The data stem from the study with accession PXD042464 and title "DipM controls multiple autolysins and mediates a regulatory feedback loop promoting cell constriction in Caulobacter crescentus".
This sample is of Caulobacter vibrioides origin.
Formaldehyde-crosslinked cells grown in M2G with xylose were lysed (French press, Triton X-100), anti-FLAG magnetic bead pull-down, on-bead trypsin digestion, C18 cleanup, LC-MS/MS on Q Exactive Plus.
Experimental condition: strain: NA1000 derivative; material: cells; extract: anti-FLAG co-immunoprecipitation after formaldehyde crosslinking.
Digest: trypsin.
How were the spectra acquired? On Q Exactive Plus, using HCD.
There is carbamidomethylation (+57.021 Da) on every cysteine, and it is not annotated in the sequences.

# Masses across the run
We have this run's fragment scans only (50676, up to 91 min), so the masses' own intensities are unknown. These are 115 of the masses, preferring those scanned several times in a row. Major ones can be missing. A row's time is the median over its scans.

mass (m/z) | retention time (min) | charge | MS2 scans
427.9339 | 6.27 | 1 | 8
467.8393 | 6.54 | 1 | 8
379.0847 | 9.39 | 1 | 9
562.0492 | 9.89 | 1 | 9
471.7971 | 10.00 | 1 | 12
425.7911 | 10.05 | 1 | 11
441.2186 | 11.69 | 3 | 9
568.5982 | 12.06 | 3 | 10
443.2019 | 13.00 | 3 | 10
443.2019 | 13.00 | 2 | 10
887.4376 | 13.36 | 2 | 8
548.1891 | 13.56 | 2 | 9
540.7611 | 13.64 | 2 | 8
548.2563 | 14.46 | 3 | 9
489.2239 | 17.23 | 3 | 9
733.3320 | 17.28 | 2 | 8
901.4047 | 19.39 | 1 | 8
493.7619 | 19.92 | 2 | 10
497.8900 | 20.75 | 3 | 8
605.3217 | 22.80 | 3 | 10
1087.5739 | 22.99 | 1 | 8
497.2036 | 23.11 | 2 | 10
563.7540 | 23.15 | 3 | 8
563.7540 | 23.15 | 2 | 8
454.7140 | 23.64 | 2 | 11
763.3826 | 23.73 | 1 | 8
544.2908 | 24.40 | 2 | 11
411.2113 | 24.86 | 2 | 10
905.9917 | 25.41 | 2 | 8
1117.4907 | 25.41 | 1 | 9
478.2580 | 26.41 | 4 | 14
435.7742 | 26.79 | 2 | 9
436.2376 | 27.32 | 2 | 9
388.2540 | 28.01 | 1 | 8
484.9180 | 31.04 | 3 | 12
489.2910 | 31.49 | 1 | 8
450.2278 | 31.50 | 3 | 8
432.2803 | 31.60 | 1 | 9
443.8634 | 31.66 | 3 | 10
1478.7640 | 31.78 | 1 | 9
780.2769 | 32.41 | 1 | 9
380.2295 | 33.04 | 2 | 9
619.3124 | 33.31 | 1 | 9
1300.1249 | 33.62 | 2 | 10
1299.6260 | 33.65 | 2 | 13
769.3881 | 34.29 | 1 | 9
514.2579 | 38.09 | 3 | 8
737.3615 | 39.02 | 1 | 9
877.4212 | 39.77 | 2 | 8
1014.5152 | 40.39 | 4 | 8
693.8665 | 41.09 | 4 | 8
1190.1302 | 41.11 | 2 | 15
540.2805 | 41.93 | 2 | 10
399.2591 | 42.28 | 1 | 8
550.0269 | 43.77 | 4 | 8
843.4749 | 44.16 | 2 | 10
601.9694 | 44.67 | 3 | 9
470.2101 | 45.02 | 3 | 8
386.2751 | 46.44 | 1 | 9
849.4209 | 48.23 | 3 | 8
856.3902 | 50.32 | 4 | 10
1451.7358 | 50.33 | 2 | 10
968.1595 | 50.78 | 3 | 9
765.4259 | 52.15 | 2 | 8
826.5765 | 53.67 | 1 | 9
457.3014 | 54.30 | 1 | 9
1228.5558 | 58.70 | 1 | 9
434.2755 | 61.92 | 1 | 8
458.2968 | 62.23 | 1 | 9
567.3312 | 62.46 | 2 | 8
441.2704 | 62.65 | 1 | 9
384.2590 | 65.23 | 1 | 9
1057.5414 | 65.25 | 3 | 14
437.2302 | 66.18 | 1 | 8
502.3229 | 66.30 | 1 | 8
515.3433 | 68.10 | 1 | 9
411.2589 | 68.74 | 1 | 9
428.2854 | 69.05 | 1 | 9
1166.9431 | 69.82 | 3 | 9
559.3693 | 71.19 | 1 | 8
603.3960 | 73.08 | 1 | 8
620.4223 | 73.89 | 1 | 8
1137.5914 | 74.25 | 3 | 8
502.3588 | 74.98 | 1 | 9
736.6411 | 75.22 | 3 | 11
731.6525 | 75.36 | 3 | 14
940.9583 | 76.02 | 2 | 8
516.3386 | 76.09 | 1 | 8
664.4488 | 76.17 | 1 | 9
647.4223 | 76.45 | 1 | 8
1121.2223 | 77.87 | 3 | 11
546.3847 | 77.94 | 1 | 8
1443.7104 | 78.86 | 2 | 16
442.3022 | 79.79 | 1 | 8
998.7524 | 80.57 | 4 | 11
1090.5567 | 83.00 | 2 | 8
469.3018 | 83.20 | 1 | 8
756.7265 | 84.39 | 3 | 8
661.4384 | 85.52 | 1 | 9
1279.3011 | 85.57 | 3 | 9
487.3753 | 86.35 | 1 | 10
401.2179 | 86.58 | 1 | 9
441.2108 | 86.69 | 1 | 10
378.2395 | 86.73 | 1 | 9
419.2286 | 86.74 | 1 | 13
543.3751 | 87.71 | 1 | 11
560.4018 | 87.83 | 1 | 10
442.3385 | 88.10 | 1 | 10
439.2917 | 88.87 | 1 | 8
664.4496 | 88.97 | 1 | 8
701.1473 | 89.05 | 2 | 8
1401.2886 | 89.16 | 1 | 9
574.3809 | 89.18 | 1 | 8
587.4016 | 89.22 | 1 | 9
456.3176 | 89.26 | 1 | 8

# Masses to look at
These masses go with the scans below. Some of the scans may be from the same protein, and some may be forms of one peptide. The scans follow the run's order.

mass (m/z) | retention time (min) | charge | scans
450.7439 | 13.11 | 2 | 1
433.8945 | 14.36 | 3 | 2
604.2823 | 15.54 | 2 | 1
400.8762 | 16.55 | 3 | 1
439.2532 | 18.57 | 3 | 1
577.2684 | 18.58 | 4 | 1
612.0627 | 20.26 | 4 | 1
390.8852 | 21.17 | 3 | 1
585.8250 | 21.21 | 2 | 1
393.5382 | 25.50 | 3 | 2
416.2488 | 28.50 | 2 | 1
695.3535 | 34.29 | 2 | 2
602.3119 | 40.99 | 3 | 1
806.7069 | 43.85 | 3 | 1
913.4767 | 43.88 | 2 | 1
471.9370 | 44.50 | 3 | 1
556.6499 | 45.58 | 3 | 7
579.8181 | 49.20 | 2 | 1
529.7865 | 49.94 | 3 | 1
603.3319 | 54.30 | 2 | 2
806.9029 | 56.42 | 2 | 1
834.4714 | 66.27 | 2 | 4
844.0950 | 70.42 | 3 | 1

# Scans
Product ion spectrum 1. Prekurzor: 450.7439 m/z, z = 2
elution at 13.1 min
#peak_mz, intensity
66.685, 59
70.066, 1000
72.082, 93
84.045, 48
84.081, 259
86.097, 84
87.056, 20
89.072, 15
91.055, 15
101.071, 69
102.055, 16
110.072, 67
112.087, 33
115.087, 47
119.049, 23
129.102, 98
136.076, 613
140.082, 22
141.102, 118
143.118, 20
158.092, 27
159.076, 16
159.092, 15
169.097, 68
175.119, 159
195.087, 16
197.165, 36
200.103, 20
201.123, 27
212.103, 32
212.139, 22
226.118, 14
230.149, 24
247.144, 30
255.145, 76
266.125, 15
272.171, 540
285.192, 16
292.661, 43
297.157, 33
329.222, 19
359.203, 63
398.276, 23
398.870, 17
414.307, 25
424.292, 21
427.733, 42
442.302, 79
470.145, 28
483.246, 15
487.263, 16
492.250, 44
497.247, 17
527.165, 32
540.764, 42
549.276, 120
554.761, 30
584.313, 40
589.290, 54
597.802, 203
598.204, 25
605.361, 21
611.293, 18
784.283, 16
Shortlist: no reliable match
Some peaks fit a peptide that may have been co-isolated: KTVIYPNERNPQSPR (4+), giving 175.119 = y1, 230.149 = b2, 272.171 = y2, 359.203 = y3, 442.302 = b4, 487.263 = y4, 584.313 = y5, 605.361 = b5

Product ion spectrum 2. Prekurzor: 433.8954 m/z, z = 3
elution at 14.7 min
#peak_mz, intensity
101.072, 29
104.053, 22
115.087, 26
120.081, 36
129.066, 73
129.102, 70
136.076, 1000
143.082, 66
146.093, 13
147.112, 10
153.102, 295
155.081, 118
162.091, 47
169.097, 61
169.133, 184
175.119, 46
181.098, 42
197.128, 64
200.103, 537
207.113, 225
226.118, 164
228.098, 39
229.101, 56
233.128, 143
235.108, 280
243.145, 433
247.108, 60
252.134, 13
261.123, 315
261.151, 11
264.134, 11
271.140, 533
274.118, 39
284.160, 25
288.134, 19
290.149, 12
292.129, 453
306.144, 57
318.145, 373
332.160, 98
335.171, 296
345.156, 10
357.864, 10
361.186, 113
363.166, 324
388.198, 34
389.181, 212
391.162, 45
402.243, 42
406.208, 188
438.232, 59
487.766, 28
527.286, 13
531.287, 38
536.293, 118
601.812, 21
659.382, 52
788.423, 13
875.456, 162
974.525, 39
Shortlist: {"PMPVSEKEVQR": 0.90}
From: Transcription termination/antitermination protein NusG (nusG, A0A0H3CCY8)
Assignments: 875.456 = y7, 536.293 = y9 2+, 438.232 = y7 2+, 229.101 = b2, 659.382 = y5, 175.119 = y1, 402.243 = y3, 974.525 = y8, 531.287 = y4, 101.072 = imm. Q, 487.766 = y8 2+, 104.053 = imm. M, 601.812 = y10 2+, 788.423 = y6, 527.286 = y9-H2O 2+, 357.864 = y9 3+

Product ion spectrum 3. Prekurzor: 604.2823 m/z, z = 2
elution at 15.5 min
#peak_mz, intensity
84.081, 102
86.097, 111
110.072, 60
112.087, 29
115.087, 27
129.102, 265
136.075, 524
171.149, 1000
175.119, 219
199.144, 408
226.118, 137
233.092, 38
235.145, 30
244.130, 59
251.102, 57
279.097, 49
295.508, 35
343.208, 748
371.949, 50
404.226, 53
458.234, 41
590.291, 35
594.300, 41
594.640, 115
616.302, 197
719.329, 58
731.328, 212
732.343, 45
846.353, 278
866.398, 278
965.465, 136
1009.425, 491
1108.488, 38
Shortlist: {"VVYDDGTDPAR": 0.99}
From: Beta-glucosidase (CCNA_01019, A0A0H3C8F1)
Assignments: 171.149 = a2, 343.208 = y3, 136.075 = imm. Y, 1009.425 = y9, 199.144 = b2, 846.353 = y8, 175.119 = y1, 731.328 = y7, 616.302 = y6, 251.102 = internal-YD-CO, 279.097 = internal-YD, 458.234 = y4, 1108.488 = y10, 112.087 = imm. R-NH3
Probable co-eluting peptide: DKVFEADTQR (2+), giving 244.130 = b2, 404.226 = y3, 590.291 = y5, 719.329 = y6, 866.398 = y7, 965.465 = y8

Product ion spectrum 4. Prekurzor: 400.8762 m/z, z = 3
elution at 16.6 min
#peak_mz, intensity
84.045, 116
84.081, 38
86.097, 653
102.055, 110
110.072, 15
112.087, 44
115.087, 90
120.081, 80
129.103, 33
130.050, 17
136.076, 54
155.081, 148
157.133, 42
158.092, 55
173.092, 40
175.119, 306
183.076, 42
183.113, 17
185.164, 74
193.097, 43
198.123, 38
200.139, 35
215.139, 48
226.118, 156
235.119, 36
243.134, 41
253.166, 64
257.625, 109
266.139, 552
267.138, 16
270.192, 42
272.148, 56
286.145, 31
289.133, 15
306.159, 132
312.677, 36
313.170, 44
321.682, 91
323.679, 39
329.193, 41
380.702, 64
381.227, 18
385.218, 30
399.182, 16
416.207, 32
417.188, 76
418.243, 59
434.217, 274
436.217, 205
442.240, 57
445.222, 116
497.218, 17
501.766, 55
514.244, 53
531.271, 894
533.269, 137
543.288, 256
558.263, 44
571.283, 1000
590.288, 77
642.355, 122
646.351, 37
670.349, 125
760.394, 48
Shortlist: {"LRDGEVPQMR": 0.99}
From: Sulfate adenylyltransferase subunit 2 (cysD, Q9A881)
Assignments: 571.283 = b5, 531.271 = y4, 86.097 = imm. L/I, 266.139 = y4 2+, 175.119 = y1, 434.217 = y3, 543.288 = a5, 226.118 = internal-PQ, 306.159 = y2, 670.349 = b6, 642.355 = a6, 84.045 = imm. E-H2O, 102.055 = imm. E, 257.625 = y4-NH3 2+, 417.188 = y3-NH3, 253.166 = b2-NH3, 442.240 = b4, 158.092 = y1-NH3, 514.244 = y4-NH3, 112.087 = imm. R-NH3, 270.192 = b2, 198.123 = internal-PQ-CO, 416.207 = y3-H2O, 286.145 = b5 2+, 385.218 = b3, 289.133 = y2-NH3
Probable co-eluting peptide: EALENLDKDR (3+), giving 418.243 = y3, 533.269 = y4, 646.351 = y5, 760.394 = y6

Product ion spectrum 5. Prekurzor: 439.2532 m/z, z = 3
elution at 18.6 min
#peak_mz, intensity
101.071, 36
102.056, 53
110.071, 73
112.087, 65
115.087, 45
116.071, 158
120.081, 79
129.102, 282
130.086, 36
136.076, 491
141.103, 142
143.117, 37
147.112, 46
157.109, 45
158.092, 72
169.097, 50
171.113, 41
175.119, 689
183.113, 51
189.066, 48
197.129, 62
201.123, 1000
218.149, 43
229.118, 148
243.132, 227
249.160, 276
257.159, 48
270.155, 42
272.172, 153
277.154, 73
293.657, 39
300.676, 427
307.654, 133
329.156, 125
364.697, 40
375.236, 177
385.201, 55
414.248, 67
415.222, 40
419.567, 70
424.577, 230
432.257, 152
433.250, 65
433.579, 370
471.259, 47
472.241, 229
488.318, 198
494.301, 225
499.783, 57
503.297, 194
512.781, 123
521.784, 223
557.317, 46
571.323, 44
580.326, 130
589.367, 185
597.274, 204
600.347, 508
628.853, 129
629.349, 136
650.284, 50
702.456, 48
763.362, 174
Shortlist: {"RGDRELTITVR": 0.99}
From: DegP/HtrA-family serine protease (CCNA_01341, A0A0H3C696)
Assignments: 175.119 = y1, 433.579 = p-NH3 3+, 243.132 = b4 2+, 494.301 = y8 2+, 521.784 = b9 2+, 597.274 = b5-NH3, 488.318 = y4, 589.367 = y5, 375.236 = y3, 307.654 = b5 2+, 580.326 = y10 2+, 329.156 = b3, 512.781 = b9-H2O 2+, 158.092 = y1-NH3, 112.087 = imm. R-NH3, 433.250 = p-H2O 3+, 102.056 = imm. E, 257.159 = y2-NH3, 702.456 = y6, 471.259 = b8 2+, 157.109 = y1-H2O, 571.323 = b10 2+

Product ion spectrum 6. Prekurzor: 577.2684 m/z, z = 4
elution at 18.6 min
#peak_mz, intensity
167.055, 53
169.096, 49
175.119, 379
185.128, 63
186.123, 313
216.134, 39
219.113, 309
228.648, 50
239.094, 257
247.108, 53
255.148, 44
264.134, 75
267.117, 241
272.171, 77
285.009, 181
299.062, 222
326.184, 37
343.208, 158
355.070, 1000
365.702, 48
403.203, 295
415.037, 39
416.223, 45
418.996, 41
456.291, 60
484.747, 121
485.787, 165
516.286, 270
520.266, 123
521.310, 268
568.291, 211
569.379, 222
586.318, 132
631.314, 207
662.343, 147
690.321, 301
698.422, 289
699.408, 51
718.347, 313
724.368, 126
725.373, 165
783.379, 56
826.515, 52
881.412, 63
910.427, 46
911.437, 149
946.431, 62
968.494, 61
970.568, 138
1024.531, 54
Shortlist: {"YMGKPDENKAGYAYSDINNR": 0.90}
From: Xaa-pro dipeptidyl-peptidase (CCNA_02237, A0A0H3CBJ5)
Assignments: 175.119 = y1, 718.347 = y6, 403.203 = y3, 516.286 = y4, 267.117 = a2, 631.314 = y5, 881.412 = y7

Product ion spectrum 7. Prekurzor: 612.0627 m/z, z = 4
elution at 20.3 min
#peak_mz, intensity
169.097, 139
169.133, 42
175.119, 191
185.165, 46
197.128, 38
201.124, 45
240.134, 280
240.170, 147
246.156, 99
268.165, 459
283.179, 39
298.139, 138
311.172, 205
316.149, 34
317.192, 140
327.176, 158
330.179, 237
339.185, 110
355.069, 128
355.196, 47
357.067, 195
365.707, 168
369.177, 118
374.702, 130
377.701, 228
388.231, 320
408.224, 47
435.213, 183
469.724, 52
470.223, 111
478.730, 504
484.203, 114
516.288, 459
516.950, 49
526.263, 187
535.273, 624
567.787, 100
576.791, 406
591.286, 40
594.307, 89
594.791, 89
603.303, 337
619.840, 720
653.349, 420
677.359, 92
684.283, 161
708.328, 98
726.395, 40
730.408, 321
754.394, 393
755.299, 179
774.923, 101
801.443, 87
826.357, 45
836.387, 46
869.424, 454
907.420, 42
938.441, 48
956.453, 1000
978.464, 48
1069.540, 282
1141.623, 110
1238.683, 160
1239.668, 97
Shortlist: {"AAPAEADEAAPAAAPPTAAAPAASEKK": 0.90}
From: Uncharacterized protein (CCNA_00765, A0A0H3C5I4)
Assignments: 619.840 = y13 2+, 730.408 = y7, 240.134 = b3, 311.172 = b4, 365.707 = y7 2+, 1238.683 = y13, 1141.623 = y12, 774.923 = y17 2+, 801.443 = y8, 516.950 = y17 3+, 826.357 = b9, 726.395 = y16 2+, 283.179 = a4

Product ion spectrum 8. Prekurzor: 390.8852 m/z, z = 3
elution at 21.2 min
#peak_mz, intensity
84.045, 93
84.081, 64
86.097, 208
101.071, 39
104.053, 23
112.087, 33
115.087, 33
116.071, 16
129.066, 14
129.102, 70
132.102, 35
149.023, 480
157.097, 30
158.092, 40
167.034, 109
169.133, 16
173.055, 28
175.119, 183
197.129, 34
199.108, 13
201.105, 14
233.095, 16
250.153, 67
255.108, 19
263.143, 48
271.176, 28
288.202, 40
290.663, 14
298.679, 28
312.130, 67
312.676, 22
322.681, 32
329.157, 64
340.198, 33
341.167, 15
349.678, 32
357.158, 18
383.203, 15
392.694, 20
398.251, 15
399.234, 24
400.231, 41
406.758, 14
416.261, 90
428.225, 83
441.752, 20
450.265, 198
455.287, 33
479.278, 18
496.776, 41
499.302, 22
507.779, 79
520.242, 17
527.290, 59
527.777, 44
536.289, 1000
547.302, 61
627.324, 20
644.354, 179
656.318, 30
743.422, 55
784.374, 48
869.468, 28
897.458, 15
Shortlist: {"VGDRVPMQIR": 0.99}
From: DegP/HtrA-family serine protease (CCNA_01341, A0A0H3C696)
Assignments: 536.289 = y9 2+, 86.097 = imm. L/I, 450.265 = y7 2+, 175.119 = y1, 644.354 = y5, 84.045 = imm. Q-NH3, 416.261 = y3, 428.225 = b4, 507.779 = y8 2+, 129.102 = a2, 329.157 = internal-GDR, 547.302 = y4, 527.290 = b5, 743.422 = y6, 527.777 = y9-NH3 2+, 400.231 = a4, 288.202 = y2, 158.092 = y1-NH3, 101.071 = imm. Q, 197.129 = internal-VP, 112.087 = imm. R-NH3, 322.681 = y5 2+, 157.097 = b2, 271.176 = y2-NH3, 173.055 = internal-GD, 399.234 = y3-NH3, 104.053 = imm. M, 499.302 = a5, 312.676 = b6 2+, 441.752 = y7-NH3 2+, 627.324 = y5-NH3, 357.158 = internal-PMQ, 169.133 = internal-VP-CO, 398.251 = y3-H2O

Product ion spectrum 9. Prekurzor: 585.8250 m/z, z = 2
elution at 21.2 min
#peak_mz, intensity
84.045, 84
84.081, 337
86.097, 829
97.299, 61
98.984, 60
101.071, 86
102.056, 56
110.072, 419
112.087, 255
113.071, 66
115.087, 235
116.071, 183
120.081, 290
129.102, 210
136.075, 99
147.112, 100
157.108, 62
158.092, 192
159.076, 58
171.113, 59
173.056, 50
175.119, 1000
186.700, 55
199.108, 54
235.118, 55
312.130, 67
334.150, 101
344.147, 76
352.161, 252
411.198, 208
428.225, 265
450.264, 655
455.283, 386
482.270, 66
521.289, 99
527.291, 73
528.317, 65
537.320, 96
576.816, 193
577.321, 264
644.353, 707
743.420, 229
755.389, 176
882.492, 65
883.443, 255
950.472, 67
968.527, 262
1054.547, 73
The same neutral mass as scan 8, at another charge and at about the same time. Recurring here: that scan's b4, b5, y1, y5, y6 and y7 2+.
Shortlist: {"VGDRVPMQIR": 0.99}
From: DegP/HtrA-family serine protease (CCNA_01341, A0A0H3C696)
Assignments: 175.119 = y1, 86.097 = imm. L/I, 644.353 = y5, 450.264 = y7 2+, 428.225 = b4, 577.321 = p-H2O 2+ M+1, 112.087 = imm. R-NH3, 883.443 = b8, 743.420 = y6, 129.102 = a2, 411.198 = b4-NH3, 576.816 = p-H2O 2+, 158.092 = y1-NH3, 755.389 = b7, 101.071 = imm. Q, 84.045 = imm. Q-NH3, 1054.547 = y9-NH3, 527.291 = b5, 882.492 = y7-NH3, 157.108 = y1-H2O, 173.056 = internal-GD

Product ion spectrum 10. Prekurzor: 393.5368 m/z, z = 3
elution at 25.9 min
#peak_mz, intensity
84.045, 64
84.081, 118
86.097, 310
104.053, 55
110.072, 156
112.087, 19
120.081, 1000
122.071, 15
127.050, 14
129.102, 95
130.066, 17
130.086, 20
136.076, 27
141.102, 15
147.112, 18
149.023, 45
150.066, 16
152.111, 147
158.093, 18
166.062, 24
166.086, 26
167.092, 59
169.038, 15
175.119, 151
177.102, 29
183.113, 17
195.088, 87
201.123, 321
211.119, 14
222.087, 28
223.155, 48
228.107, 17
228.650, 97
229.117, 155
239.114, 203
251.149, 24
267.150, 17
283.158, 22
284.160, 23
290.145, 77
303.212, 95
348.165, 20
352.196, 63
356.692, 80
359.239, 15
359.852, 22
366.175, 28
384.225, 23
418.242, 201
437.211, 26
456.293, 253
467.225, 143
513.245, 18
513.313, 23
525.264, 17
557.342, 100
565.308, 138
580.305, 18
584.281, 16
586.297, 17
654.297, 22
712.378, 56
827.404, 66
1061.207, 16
Shortlist: {"THLDFFDRK": 0.99}
From: Xaa-pro dipeptidyl-peptidase (CCNA_02237, A0A0H3CBJ5)
Assignments: 120.081 = imm. F, 201.123 = internal-LD-CO, 86.097 = imm. L/I, 239.114 = b2, 418.242 = y3, 110.072 = imm. H, 229.117 = internal-LD, 152.111 = y2 2+, 467.225 = b4, 565.308 = y4, 84.081 = imm. K-NH3, 303.212 = y2, 129.102 = y1-H2O, 356.692 = y5 2+, 827.404 = y6, 352.196 = b3, 712.378 = y5, 223.155 = internal-HL-CO, 366.175 = internal-HLD, 251.149 = internal-HL, 283.158 = y4 2+, 359.852 = y8 3+, 130.086 = y1-NH3, 112.087 = imm. R-NH3, 147.112 = y1, 513.245 = internal-HLDF, 211.119 = a2

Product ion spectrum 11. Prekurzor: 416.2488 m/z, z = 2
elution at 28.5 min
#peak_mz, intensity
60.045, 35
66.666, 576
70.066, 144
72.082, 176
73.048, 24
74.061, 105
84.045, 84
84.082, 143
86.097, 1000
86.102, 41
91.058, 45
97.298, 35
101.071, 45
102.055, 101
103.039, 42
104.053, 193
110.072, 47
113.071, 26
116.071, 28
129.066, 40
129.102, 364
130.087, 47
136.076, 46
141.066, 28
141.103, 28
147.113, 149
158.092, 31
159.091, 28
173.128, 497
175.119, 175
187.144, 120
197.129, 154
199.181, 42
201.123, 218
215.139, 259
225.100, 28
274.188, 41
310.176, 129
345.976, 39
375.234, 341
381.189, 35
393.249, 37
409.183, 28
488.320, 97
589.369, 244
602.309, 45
Compared with scan 5, the neutral mass is about 484.25 Da lighter. Shared peaks include scan 5's y1, y3, y4 and y5.
Shortlist: {"ELTITVR": 0.98}
From: DegP/HtrA-family serine protease (CCNA_01341, A0A0H3C696)
Assignments: 86.097 = imm. L/I, 375.234 = y3, 215.139 = a2, 589.369 = y5, 72.082 = imm. V, 175.119 = y1, 74.061 = imm. T, 102.055 = a1, 488.320 = y4, 84.045 = imm. E-H2O, 274.188 = y2, 158.092 = y1-NH3

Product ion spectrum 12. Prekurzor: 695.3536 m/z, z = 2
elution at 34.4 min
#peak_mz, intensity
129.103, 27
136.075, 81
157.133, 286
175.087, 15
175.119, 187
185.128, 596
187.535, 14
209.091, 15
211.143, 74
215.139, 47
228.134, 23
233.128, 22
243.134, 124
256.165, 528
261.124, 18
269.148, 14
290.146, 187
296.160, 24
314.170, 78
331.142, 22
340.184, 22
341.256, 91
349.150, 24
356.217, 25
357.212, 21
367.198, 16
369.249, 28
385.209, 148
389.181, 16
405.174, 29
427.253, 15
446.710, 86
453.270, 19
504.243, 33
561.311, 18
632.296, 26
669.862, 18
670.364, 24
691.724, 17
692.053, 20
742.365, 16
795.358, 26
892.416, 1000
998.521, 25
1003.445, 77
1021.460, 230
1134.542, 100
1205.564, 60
Shortlist: {"LAALEPYQVDDR": 0.99}
From: Ornithine carbamoyltransferase (argF, Q9A653)
Assignments: 892.416 = y7, 185.128 = b2, 256.165 = b3, 157.133 = a2, 1021.460 = y8, 175.119 = y1, 290.146 = y2, 385.209 = internal-AALE, 243.134 = internal-LE, 1134.542 = y9, 341.256 = a4, 446.710 = y7 2+, 136.075 = imm. Y, 314.170 = internal-ALE, 1003.445 = y8-H2O, 215.139 = internal-LE-CO, 504.243 = y4, 405.174 = y3, 369.249 = b4, 795.358 = y6, 632.296 = y5, 296.160 = internal-ALE-H2O, 228.134 = internal-QV, 233.128 = internal-PY-CO, 340.184 = internal-LEP, 261.124 = internal-PY, 389.181 = y6-H2O 2+

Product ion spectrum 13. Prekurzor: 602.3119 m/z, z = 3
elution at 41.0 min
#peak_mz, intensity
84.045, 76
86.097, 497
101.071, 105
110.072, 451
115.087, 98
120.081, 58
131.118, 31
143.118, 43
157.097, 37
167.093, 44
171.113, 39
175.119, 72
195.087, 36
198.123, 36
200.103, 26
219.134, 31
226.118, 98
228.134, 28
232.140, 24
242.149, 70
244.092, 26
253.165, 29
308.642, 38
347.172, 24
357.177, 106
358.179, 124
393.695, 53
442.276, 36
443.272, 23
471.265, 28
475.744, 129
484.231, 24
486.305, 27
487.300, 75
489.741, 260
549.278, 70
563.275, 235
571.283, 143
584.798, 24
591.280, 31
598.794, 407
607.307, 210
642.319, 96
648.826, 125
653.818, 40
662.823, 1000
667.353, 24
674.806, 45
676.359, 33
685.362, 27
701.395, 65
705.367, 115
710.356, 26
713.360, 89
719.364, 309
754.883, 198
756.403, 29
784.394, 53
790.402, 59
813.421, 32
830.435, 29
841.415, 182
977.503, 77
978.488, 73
Shortlist: {"QLGGSAIISTASDMQLGR": 0.85}
From: Ornithine carbamoyltransferase (argF, Q9A653)
Assignments: 86.097 = imm. L/I, 719.364 = y6, 489.741 = y9 2+, 101.071 = a1, 84.045 = imm. Q-NH3, 175.119 = y1, 242.149 = b2, 830.435 = y17-NH3 2+, 228.134 = internal-LGG, 232.140 = y2

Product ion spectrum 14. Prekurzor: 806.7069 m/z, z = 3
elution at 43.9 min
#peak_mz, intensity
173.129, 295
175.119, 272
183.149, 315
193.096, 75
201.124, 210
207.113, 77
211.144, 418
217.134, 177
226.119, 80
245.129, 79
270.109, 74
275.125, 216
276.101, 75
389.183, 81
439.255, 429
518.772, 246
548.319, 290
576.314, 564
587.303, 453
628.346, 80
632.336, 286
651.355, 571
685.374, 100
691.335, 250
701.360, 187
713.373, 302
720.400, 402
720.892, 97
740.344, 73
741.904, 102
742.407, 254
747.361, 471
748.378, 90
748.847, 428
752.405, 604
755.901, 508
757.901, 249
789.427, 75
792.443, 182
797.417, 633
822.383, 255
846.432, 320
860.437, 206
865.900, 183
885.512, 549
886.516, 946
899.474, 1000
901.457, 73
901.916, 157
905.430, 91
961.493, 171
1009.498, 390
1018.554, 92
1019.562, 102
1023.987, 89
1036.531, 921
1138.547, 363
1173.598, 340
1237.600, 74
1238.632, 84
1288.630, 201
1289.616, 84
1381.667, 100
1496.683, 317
Shortlist: {"VTDGPFASFN[+0.9840]GSVEYVDEEKAR": 0.99}
From: Transcription termination/antitermination protein NusG (nusG, A0A0H3CCY8)
Assignments: 747.361 = y6, 748.847 = y13 2+, 1009.498 = y8, 1138.547 = y9, 846.432 = y7, 1496.683 = y13, 173.129 = a2, 632.336 = y5, 175.119 = y1, 822.383 = y14 2+, 691.335 = y12 2+, 201.124 = b2, 865.900 = y15 2+, 1381.667 = y12, 270.109 = internal-DGP, 1237.600 = y10

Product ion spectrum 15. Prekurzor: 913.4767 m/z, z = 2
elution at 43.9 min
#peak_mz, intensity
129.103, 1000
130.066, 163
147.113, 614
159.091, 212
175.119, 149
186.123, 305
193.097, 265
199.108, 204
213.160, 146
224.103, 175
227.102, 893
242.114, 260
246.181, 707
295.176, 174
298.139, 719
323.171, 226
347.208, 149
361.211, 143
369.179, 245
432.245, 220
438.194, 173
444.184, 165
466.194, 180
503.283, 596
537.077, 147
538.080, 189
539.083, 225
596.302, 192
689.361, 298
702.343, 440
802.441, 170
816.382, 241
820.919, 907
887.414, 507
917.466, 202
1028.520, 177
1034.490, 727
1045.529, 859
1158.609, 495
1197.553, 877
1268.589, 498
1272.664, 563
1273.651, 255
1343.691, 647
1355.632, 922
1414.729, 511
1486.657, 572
Shortlist: {"GKPEAANIQDLWAADVK": 0.99}
From: Xaa-pro dipeptidyl-peptidase (CCNA_02237, A0A0H3CBJ5)
Assignments: 129.103 = y1-H2O, 820.919 = y15 2+, 227.102 = internal-PE, 1045.529 = y9, 298.139 = internal-PEA, 246.181 = y2, 1343.691 = y12, 147.113 = y1, 503.283 = y5, 1272.664 = y11, 1414.729 = y13, 1158.609 = y10, 186.123 = b2, 689.361 = y6, 369.179 = internal-PEAA, 432.245 = y4, 159.091 = imm. W, 199.108 = internal-PE-CO, 917.466 = y8, 596.302 = internal-PEAANI, 802.441 = y7, 444.184 = internal-WAAD, 361.211 = y3

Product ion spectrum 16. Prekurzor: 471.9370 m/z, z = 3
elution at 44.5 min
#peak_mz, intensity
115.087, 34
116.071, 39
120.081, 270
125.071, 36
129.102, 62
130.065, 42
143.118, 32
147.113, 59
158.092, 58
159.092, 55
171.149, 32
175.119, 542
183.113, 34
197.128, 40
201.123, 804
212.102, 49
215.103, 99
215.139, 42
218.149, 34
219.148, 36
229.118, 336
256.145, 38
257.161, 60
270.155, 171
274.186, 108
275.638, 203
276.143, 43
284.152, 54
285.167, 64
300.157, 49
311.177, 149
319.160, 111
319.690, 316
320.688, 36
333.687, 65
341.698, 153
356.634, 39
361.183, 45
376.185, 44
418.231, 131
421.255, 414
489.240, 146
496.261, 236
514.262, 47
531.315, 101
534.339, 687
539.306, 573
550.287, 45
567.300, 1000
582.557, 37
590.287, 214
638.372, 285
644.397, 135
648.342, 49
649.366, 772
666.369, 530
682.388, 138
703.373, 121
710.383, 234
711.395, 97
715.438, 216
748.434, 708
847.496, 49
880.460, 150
Shortlist: {"AGRPNAVVDLFVR": 0.99}
From: Xaa-pro dipeptidyl-peptidase (CCNA_02237, A0A0H3CBJ5)
Assignments: 567.300 = b6, 649.366 = y5, 748.434 = y6, 534.339 = y4, 539.306 = a6, 175.119 = y1, 666.369 = b7, 421.255 = y3, 638.372 = a7, 120.081 = imm. F, 496.261 = b5, 275.638 = b6-NH3 2+, 880.460 = b9, 274.186 = y2, 215.103 = internal-VD, 333.687 = b7 2+, 285.167 = b3, 257.161 = y2-NH3, 158.092 = y1-NH3, 284.152 = b6 2+, 847.496 = y7, 212.102 = internal-PN, 376.185 = internal-DLF
Probable co-eluting peptide: DLALLVGDK (2+), giving 147.113 = y1, 229.118 = b2, 300.157 = b3, 319.160 = y3, 418.231 = y4, 531.315 = y5, 644.397 = y6, 715.438 = y7

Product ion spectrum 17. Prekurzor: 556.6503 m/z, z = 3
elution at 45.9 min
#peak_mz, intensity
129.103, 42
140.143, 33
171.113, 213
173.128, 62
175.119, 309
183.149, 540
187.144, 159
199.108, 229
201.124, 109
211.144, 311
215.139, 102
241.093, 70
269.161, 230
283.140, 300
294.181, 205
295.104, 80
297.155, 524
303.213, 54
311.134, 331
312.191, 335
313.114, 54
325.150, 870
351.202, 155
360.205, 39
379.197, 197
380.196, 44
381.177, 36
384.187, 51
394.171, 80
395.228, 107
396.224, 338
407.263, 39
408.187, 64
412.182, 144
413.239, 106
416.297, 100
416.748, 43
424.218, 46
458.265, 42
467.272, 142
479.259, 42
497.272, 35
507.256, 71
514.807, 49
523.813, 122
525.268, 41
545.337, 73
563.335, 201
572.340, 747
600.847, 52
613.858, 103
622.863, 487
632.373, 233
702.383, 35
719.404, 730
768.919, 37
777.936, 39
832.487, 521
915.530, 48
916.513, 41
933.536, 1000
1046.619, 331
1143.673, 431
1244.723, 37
Shortlist: {"SPSRPPQTKLSTGRR": 0.60}
From: Uncharacterized protein (CCNA_00927, A0A0H3C859), if the peptide is right
Assignments: 572.340 = y10 2+, 1143.673 = y10, 1046.619 = y9, 175.119 = y1, 563.335 = y10-H2O 2+, 523.813 = y9 2+, 514.807 = y9-H2O 2+

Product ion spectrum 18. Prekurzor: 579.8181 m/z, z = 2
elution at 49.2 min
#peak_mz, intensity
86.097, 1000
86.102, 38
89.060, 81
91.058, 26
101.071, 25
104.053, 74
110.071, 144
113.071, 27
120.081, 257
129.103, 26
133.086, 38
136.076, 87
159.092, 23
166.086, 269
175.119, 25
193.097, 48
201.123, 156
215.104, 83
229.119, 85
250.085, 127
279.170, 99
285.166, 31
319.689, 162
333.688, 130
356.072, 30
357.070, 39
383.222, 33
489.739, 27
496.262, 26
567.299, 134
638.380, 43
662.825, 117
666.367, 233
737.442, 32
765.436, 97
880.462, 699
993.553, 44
Relative to scan 16, the neutral mass is about 255.17 Da lighter. Shared peaks include scan 16's b3, b5, b6, b7, b7 2+ and b9. Shifted by that mass: that scan's y3 to 166.086 (y1 here), y4 to 279.170 (y2 here).
Shortlist: {"AGRPNAVVDLF": 0.99}
From: Xaa-pro dipeptidyl-peptidase (CCNA_02237, A0A0H3CBJ5)
Assignments: 86.097 = imm. L/I, 880.462 = b9, 166.086 = y1, 120.081 = imm. F, 666.367 = b7, 201.123 = internal-DL-CO, 567.299 = b6, 333.688 = b7 2+, 279.170 = y2, 765.436 = b8, 229.119 = internal-DL, 215.104 = internal-VD, 993.553 = b10, 383.222 = b8 2+, 737.442 = a8, 285.166 = b3, 496.262 = b5, 101.071 = a2

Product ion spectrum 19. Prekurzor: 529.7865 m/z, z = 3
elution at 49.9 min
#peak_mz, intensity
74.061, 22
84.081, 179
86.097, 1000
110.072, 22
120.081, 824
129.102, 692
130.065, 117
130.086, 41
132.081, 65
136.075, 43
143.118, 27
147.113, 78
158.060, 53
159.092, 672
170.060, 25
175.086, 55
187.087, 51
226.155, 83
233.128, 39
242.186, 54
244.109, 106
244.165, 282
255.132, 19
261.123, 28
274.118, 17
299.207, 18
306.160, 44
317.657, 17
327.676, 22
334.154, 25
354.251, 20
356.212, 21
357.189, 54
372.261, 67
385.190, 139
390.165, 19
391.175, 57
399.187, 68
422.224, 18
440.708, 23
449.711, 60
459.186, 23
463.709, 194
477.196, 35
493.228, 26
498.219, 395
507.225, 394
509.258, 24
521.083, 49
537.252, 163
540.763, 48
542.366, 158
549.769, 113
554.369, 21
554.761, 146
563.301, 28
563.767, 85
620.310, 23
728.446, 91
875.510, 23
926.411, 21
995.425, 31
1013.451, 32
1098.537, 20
Shortlist: unknown

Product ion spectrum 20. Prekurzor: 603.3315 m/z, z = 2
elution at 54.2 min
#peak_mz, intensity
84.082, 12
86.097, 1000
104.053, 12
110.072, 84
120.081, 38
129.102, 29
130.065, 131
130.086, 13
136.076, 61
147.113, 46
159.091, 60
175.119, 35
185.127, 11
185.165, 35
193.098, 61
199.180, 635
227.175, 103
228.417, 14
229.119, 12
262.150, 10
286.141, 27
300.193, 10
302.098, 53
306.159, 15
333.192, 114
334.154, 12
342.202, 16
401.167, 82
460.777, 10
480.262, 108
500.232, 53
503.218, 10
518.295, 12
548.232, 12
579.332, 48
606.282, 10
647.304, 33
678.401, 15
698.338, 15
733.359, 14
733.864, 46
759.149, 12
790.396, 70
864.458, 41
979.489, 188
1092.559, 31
Shortlist: {"LIDGEVVFWK": 0.99}
From: DUF2849 domain-containing protein (CCNA_01176, A0A0H3C8U1)
Assignments: 86.097 = imm. L/I, 199.180 = a2, 979.489 = y8, 333.192 = y2, 480.262 = y3, 227.175 = b2, 401.167 = internal-DGEV, 159.091 = imm. W, 302.098 = internal-DGE, 579.332 = y4, 147.113 = y1, 864.458 = y7, 120.081 = imm. F, 1092.559 = y9, 129.102 = y1-H2O, 286.141 = internal-IDG, 342.202 = b3, 678.401 = y5, 306.159 = internal-FW-CO, 130.086 = y1-NH3, 334.154 = internal-FW, 229.119 = internal-ID, 84.082 = imm. K-NH3

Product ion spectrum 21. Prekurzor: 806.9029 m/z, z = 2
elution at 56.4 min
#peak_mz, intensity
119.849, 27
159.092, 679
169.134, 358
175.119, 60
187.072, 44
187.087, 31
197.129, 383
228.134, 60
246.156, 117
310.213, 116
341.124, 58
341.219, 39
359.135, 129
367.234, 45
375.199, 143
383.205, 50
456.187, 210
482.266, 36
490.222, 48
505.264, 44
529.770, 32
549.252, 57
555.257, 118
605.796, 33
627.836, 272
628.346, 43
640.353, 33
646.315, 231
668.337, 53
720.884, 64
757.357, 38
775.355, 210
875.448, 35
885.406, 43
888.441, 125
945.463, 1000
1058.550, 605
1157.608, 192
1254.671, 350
Shortlist: {"GDWPVIGLEGVDEAR": 0.99}
From: Xaa-pro dipeptidyl-peptidase (CCNA_02237, A0A0H3CBJ5)
Assignments: 945.463 = y9, 159.092 = imm. W, 1058.550 = y10, 197.129 = internal-PV, 169.134 = internal-PV-CO, 1254.671 = y12, 627.836 = y12 2+, 646.315 = y6, 456.187 = b4, 775.355 = y7, 1157.608 = y11, 375.199 = y3, 359.135 = b3, 888.441 = y8, 555.257 = b5, 246.156 = y2, 310.213 = internal-PVI, 720.884 = y13 2+, 175.119 = y1, 341.124 = b3-H2O, 668.337 = b6, 383.205 = internal-WPV, 490.222 = y4, 367.234 = internal-PVIG, 187.072 = internal-EG, 757.357 = y7-H2O, 529.770 = y10 2+

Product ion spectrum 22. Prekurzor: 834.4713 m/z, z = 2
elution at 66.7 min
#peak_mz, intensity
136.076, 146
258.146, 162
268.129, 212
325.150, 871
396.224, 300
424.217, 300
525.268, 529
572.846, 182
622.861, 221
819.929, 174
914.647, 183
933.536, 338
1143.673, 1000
Shortlist: {"SPSRPPQTKLSTGRR": 0.60}
From: Uncharacterized protein (CCNA_00927, A0A0H3C859), if the peptide is right
Assignments: 1143.673 = y10, 525.268 = b5, 424.217 = internal-PPQT

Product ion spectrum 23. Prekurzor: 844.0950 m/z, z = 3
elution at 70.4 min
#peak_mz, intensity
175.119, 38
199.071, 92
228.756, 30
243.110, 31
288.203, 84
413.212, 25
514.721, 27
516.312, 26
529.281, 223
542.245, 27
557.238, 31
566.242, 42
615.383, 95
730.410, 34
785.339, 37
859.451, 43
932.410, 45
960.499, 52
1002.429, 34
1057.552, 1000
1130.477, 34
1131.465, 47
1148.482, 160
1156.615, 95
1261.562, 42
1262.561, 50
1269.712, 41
Shortlist: {"NQGLEENFSEILVPTEDVVEIR": 0.99}
From: Transcription termination/antitermination protein NusG (nusG, A0A0H3CCY8)
Assignments: 1057.552 = y9, 529.281 = y9 2+, 1148.482 = b10, 1156.615 = y10, 615.383 = y5, 288.203 = y2, 960.499 = y8, 1262.561 = b11 M+1, 1131.465 = b10-NH3, 932.410 = b8, 859.451 = y7, 1261.562 = b11, 1269.712 = y11, 175.119 = y1, 785.339 = b7, 730.410 = y6, 1130.477 = b10-H2O, 1002.429 = b9-NH3, 243.110 = b2, 542.245 = internal-PTEDV, 516.312 = y4, 413.212 = b4

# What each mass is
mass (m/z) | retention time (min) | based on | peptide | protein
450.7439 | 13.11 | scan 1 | unknown | -
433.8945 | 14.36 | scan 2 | PMPVSEKEVQR | nusG
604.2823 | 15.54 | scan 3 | VVYDDGTDPAR | Beta-glucosidase (A0A0H3C8F1)
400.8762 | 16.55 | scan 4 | LRDGEVPQMR | cysD
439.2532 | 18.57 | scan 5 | RGDRELTITVR | DegP/HtrA-family serine protease (A0A0H3C696)
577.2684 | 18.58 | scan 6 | YMGKPDENKAGYAYSDINNR | Xaa-pro dipeptidyl-peptidase (A0A0H3CBJ5)
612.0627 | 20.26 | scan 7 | AAPAEADEAAPAAAPPTAAAPAASEKK | Uncharacterized protein (A0A0H3C5I4)
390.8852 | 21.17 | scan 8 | VGDRVPMQIR | DegP/HtrA-family serine protease (A0A0H3C696)
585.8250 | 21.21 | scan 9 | VGDRVPMQIR | DegP/HtrA-family serine protease (A0A0H3C696)
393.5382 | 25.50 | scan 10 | THLDFFDRK | Xaa-pro dipeptidyl-peptidase (A0A0H3CBJ5)
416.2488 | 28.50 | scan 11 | ELTITVR | DegP/HtrA-family serine protease (A0A0H3C696)
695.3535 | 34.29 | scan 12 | LAALEPYQVDDR | argF
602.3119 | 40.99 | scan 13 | QLGGSAIISTASDMQLGR | argF
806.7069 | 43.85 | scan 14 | VTDGPFASFN[+0.9840]GSVEYVDEEKAR | nusG
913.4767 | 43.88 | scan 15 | GKPEAANIQDLWAADVK | Xaa-pro dipeptidyl-peptidase (A0A0H3CBJ5)
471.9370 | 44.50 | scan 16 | AGRPNAVVDLFVR | Xaa-pro dipeptidyl-peptidase (A0A0H3CBJ5)
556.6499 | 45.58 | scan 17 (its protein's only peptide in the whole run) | SPSRPPQTKLSTGRR (uncertain) | Uncharacterized protein (A0A0H3C859), if the peptide is right (rests on one peptide)
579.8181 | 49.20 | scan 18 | AGRPNAVVDLF | Xaa-pro dipeptidyl-peptidase (A0A0H3CBJ5)
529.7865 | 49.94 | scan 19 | unknown | -
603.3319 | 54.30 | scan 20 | LIDGEVVFWK | DUF2849 domain-containing protein (A0A0H3C8U1)
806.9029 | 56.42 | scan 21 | GDWPVIGLEGVDEAR | Xaa-pro dipeptidyl-peptidase (A0A0H3CBJ5)
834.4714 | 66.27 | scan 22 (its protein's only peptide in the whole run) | SPSRPPQTKLSTGRR (uncertain) | Uncharacterized protein (A0A0H3C859), if the peptide is right (rests on one peptide)
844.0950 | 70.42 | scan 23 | NQGLEENFSEILVPTEDVVEIR | nusG

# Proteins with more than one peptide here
- Scans 2, 14 and 23: 3 peptides of Transcription termination/antitermination protein NusG (nusG, A0A0H3CCY8). These scans cover residues 36-57, 103-113 and 139-160 of its 185 residues.
- Scans 5, 8, 9 and 11: 3 peptides of DegP/HtrA-family serine protease (CCNA_01341, A0A0H3C696). These scans cover residues 345-365 of its 472 residues.
- Scans 6, 10, 15, 16, 18 and 21: 6 peptides of Xaa-pro dipeptidyl-peptidase (CCNA_02237, A0A0H3CBJ5). These scans cover residues 57-73, 253-265, 375-389, 643-662 and 726-734 of its 738 residues.
- Scans 12 and 13: 2 peptides of Ornithine carbamoyltransferase (argF, Q9A653). These scans cover residues 72-89 and 242-253 of its 311 residues.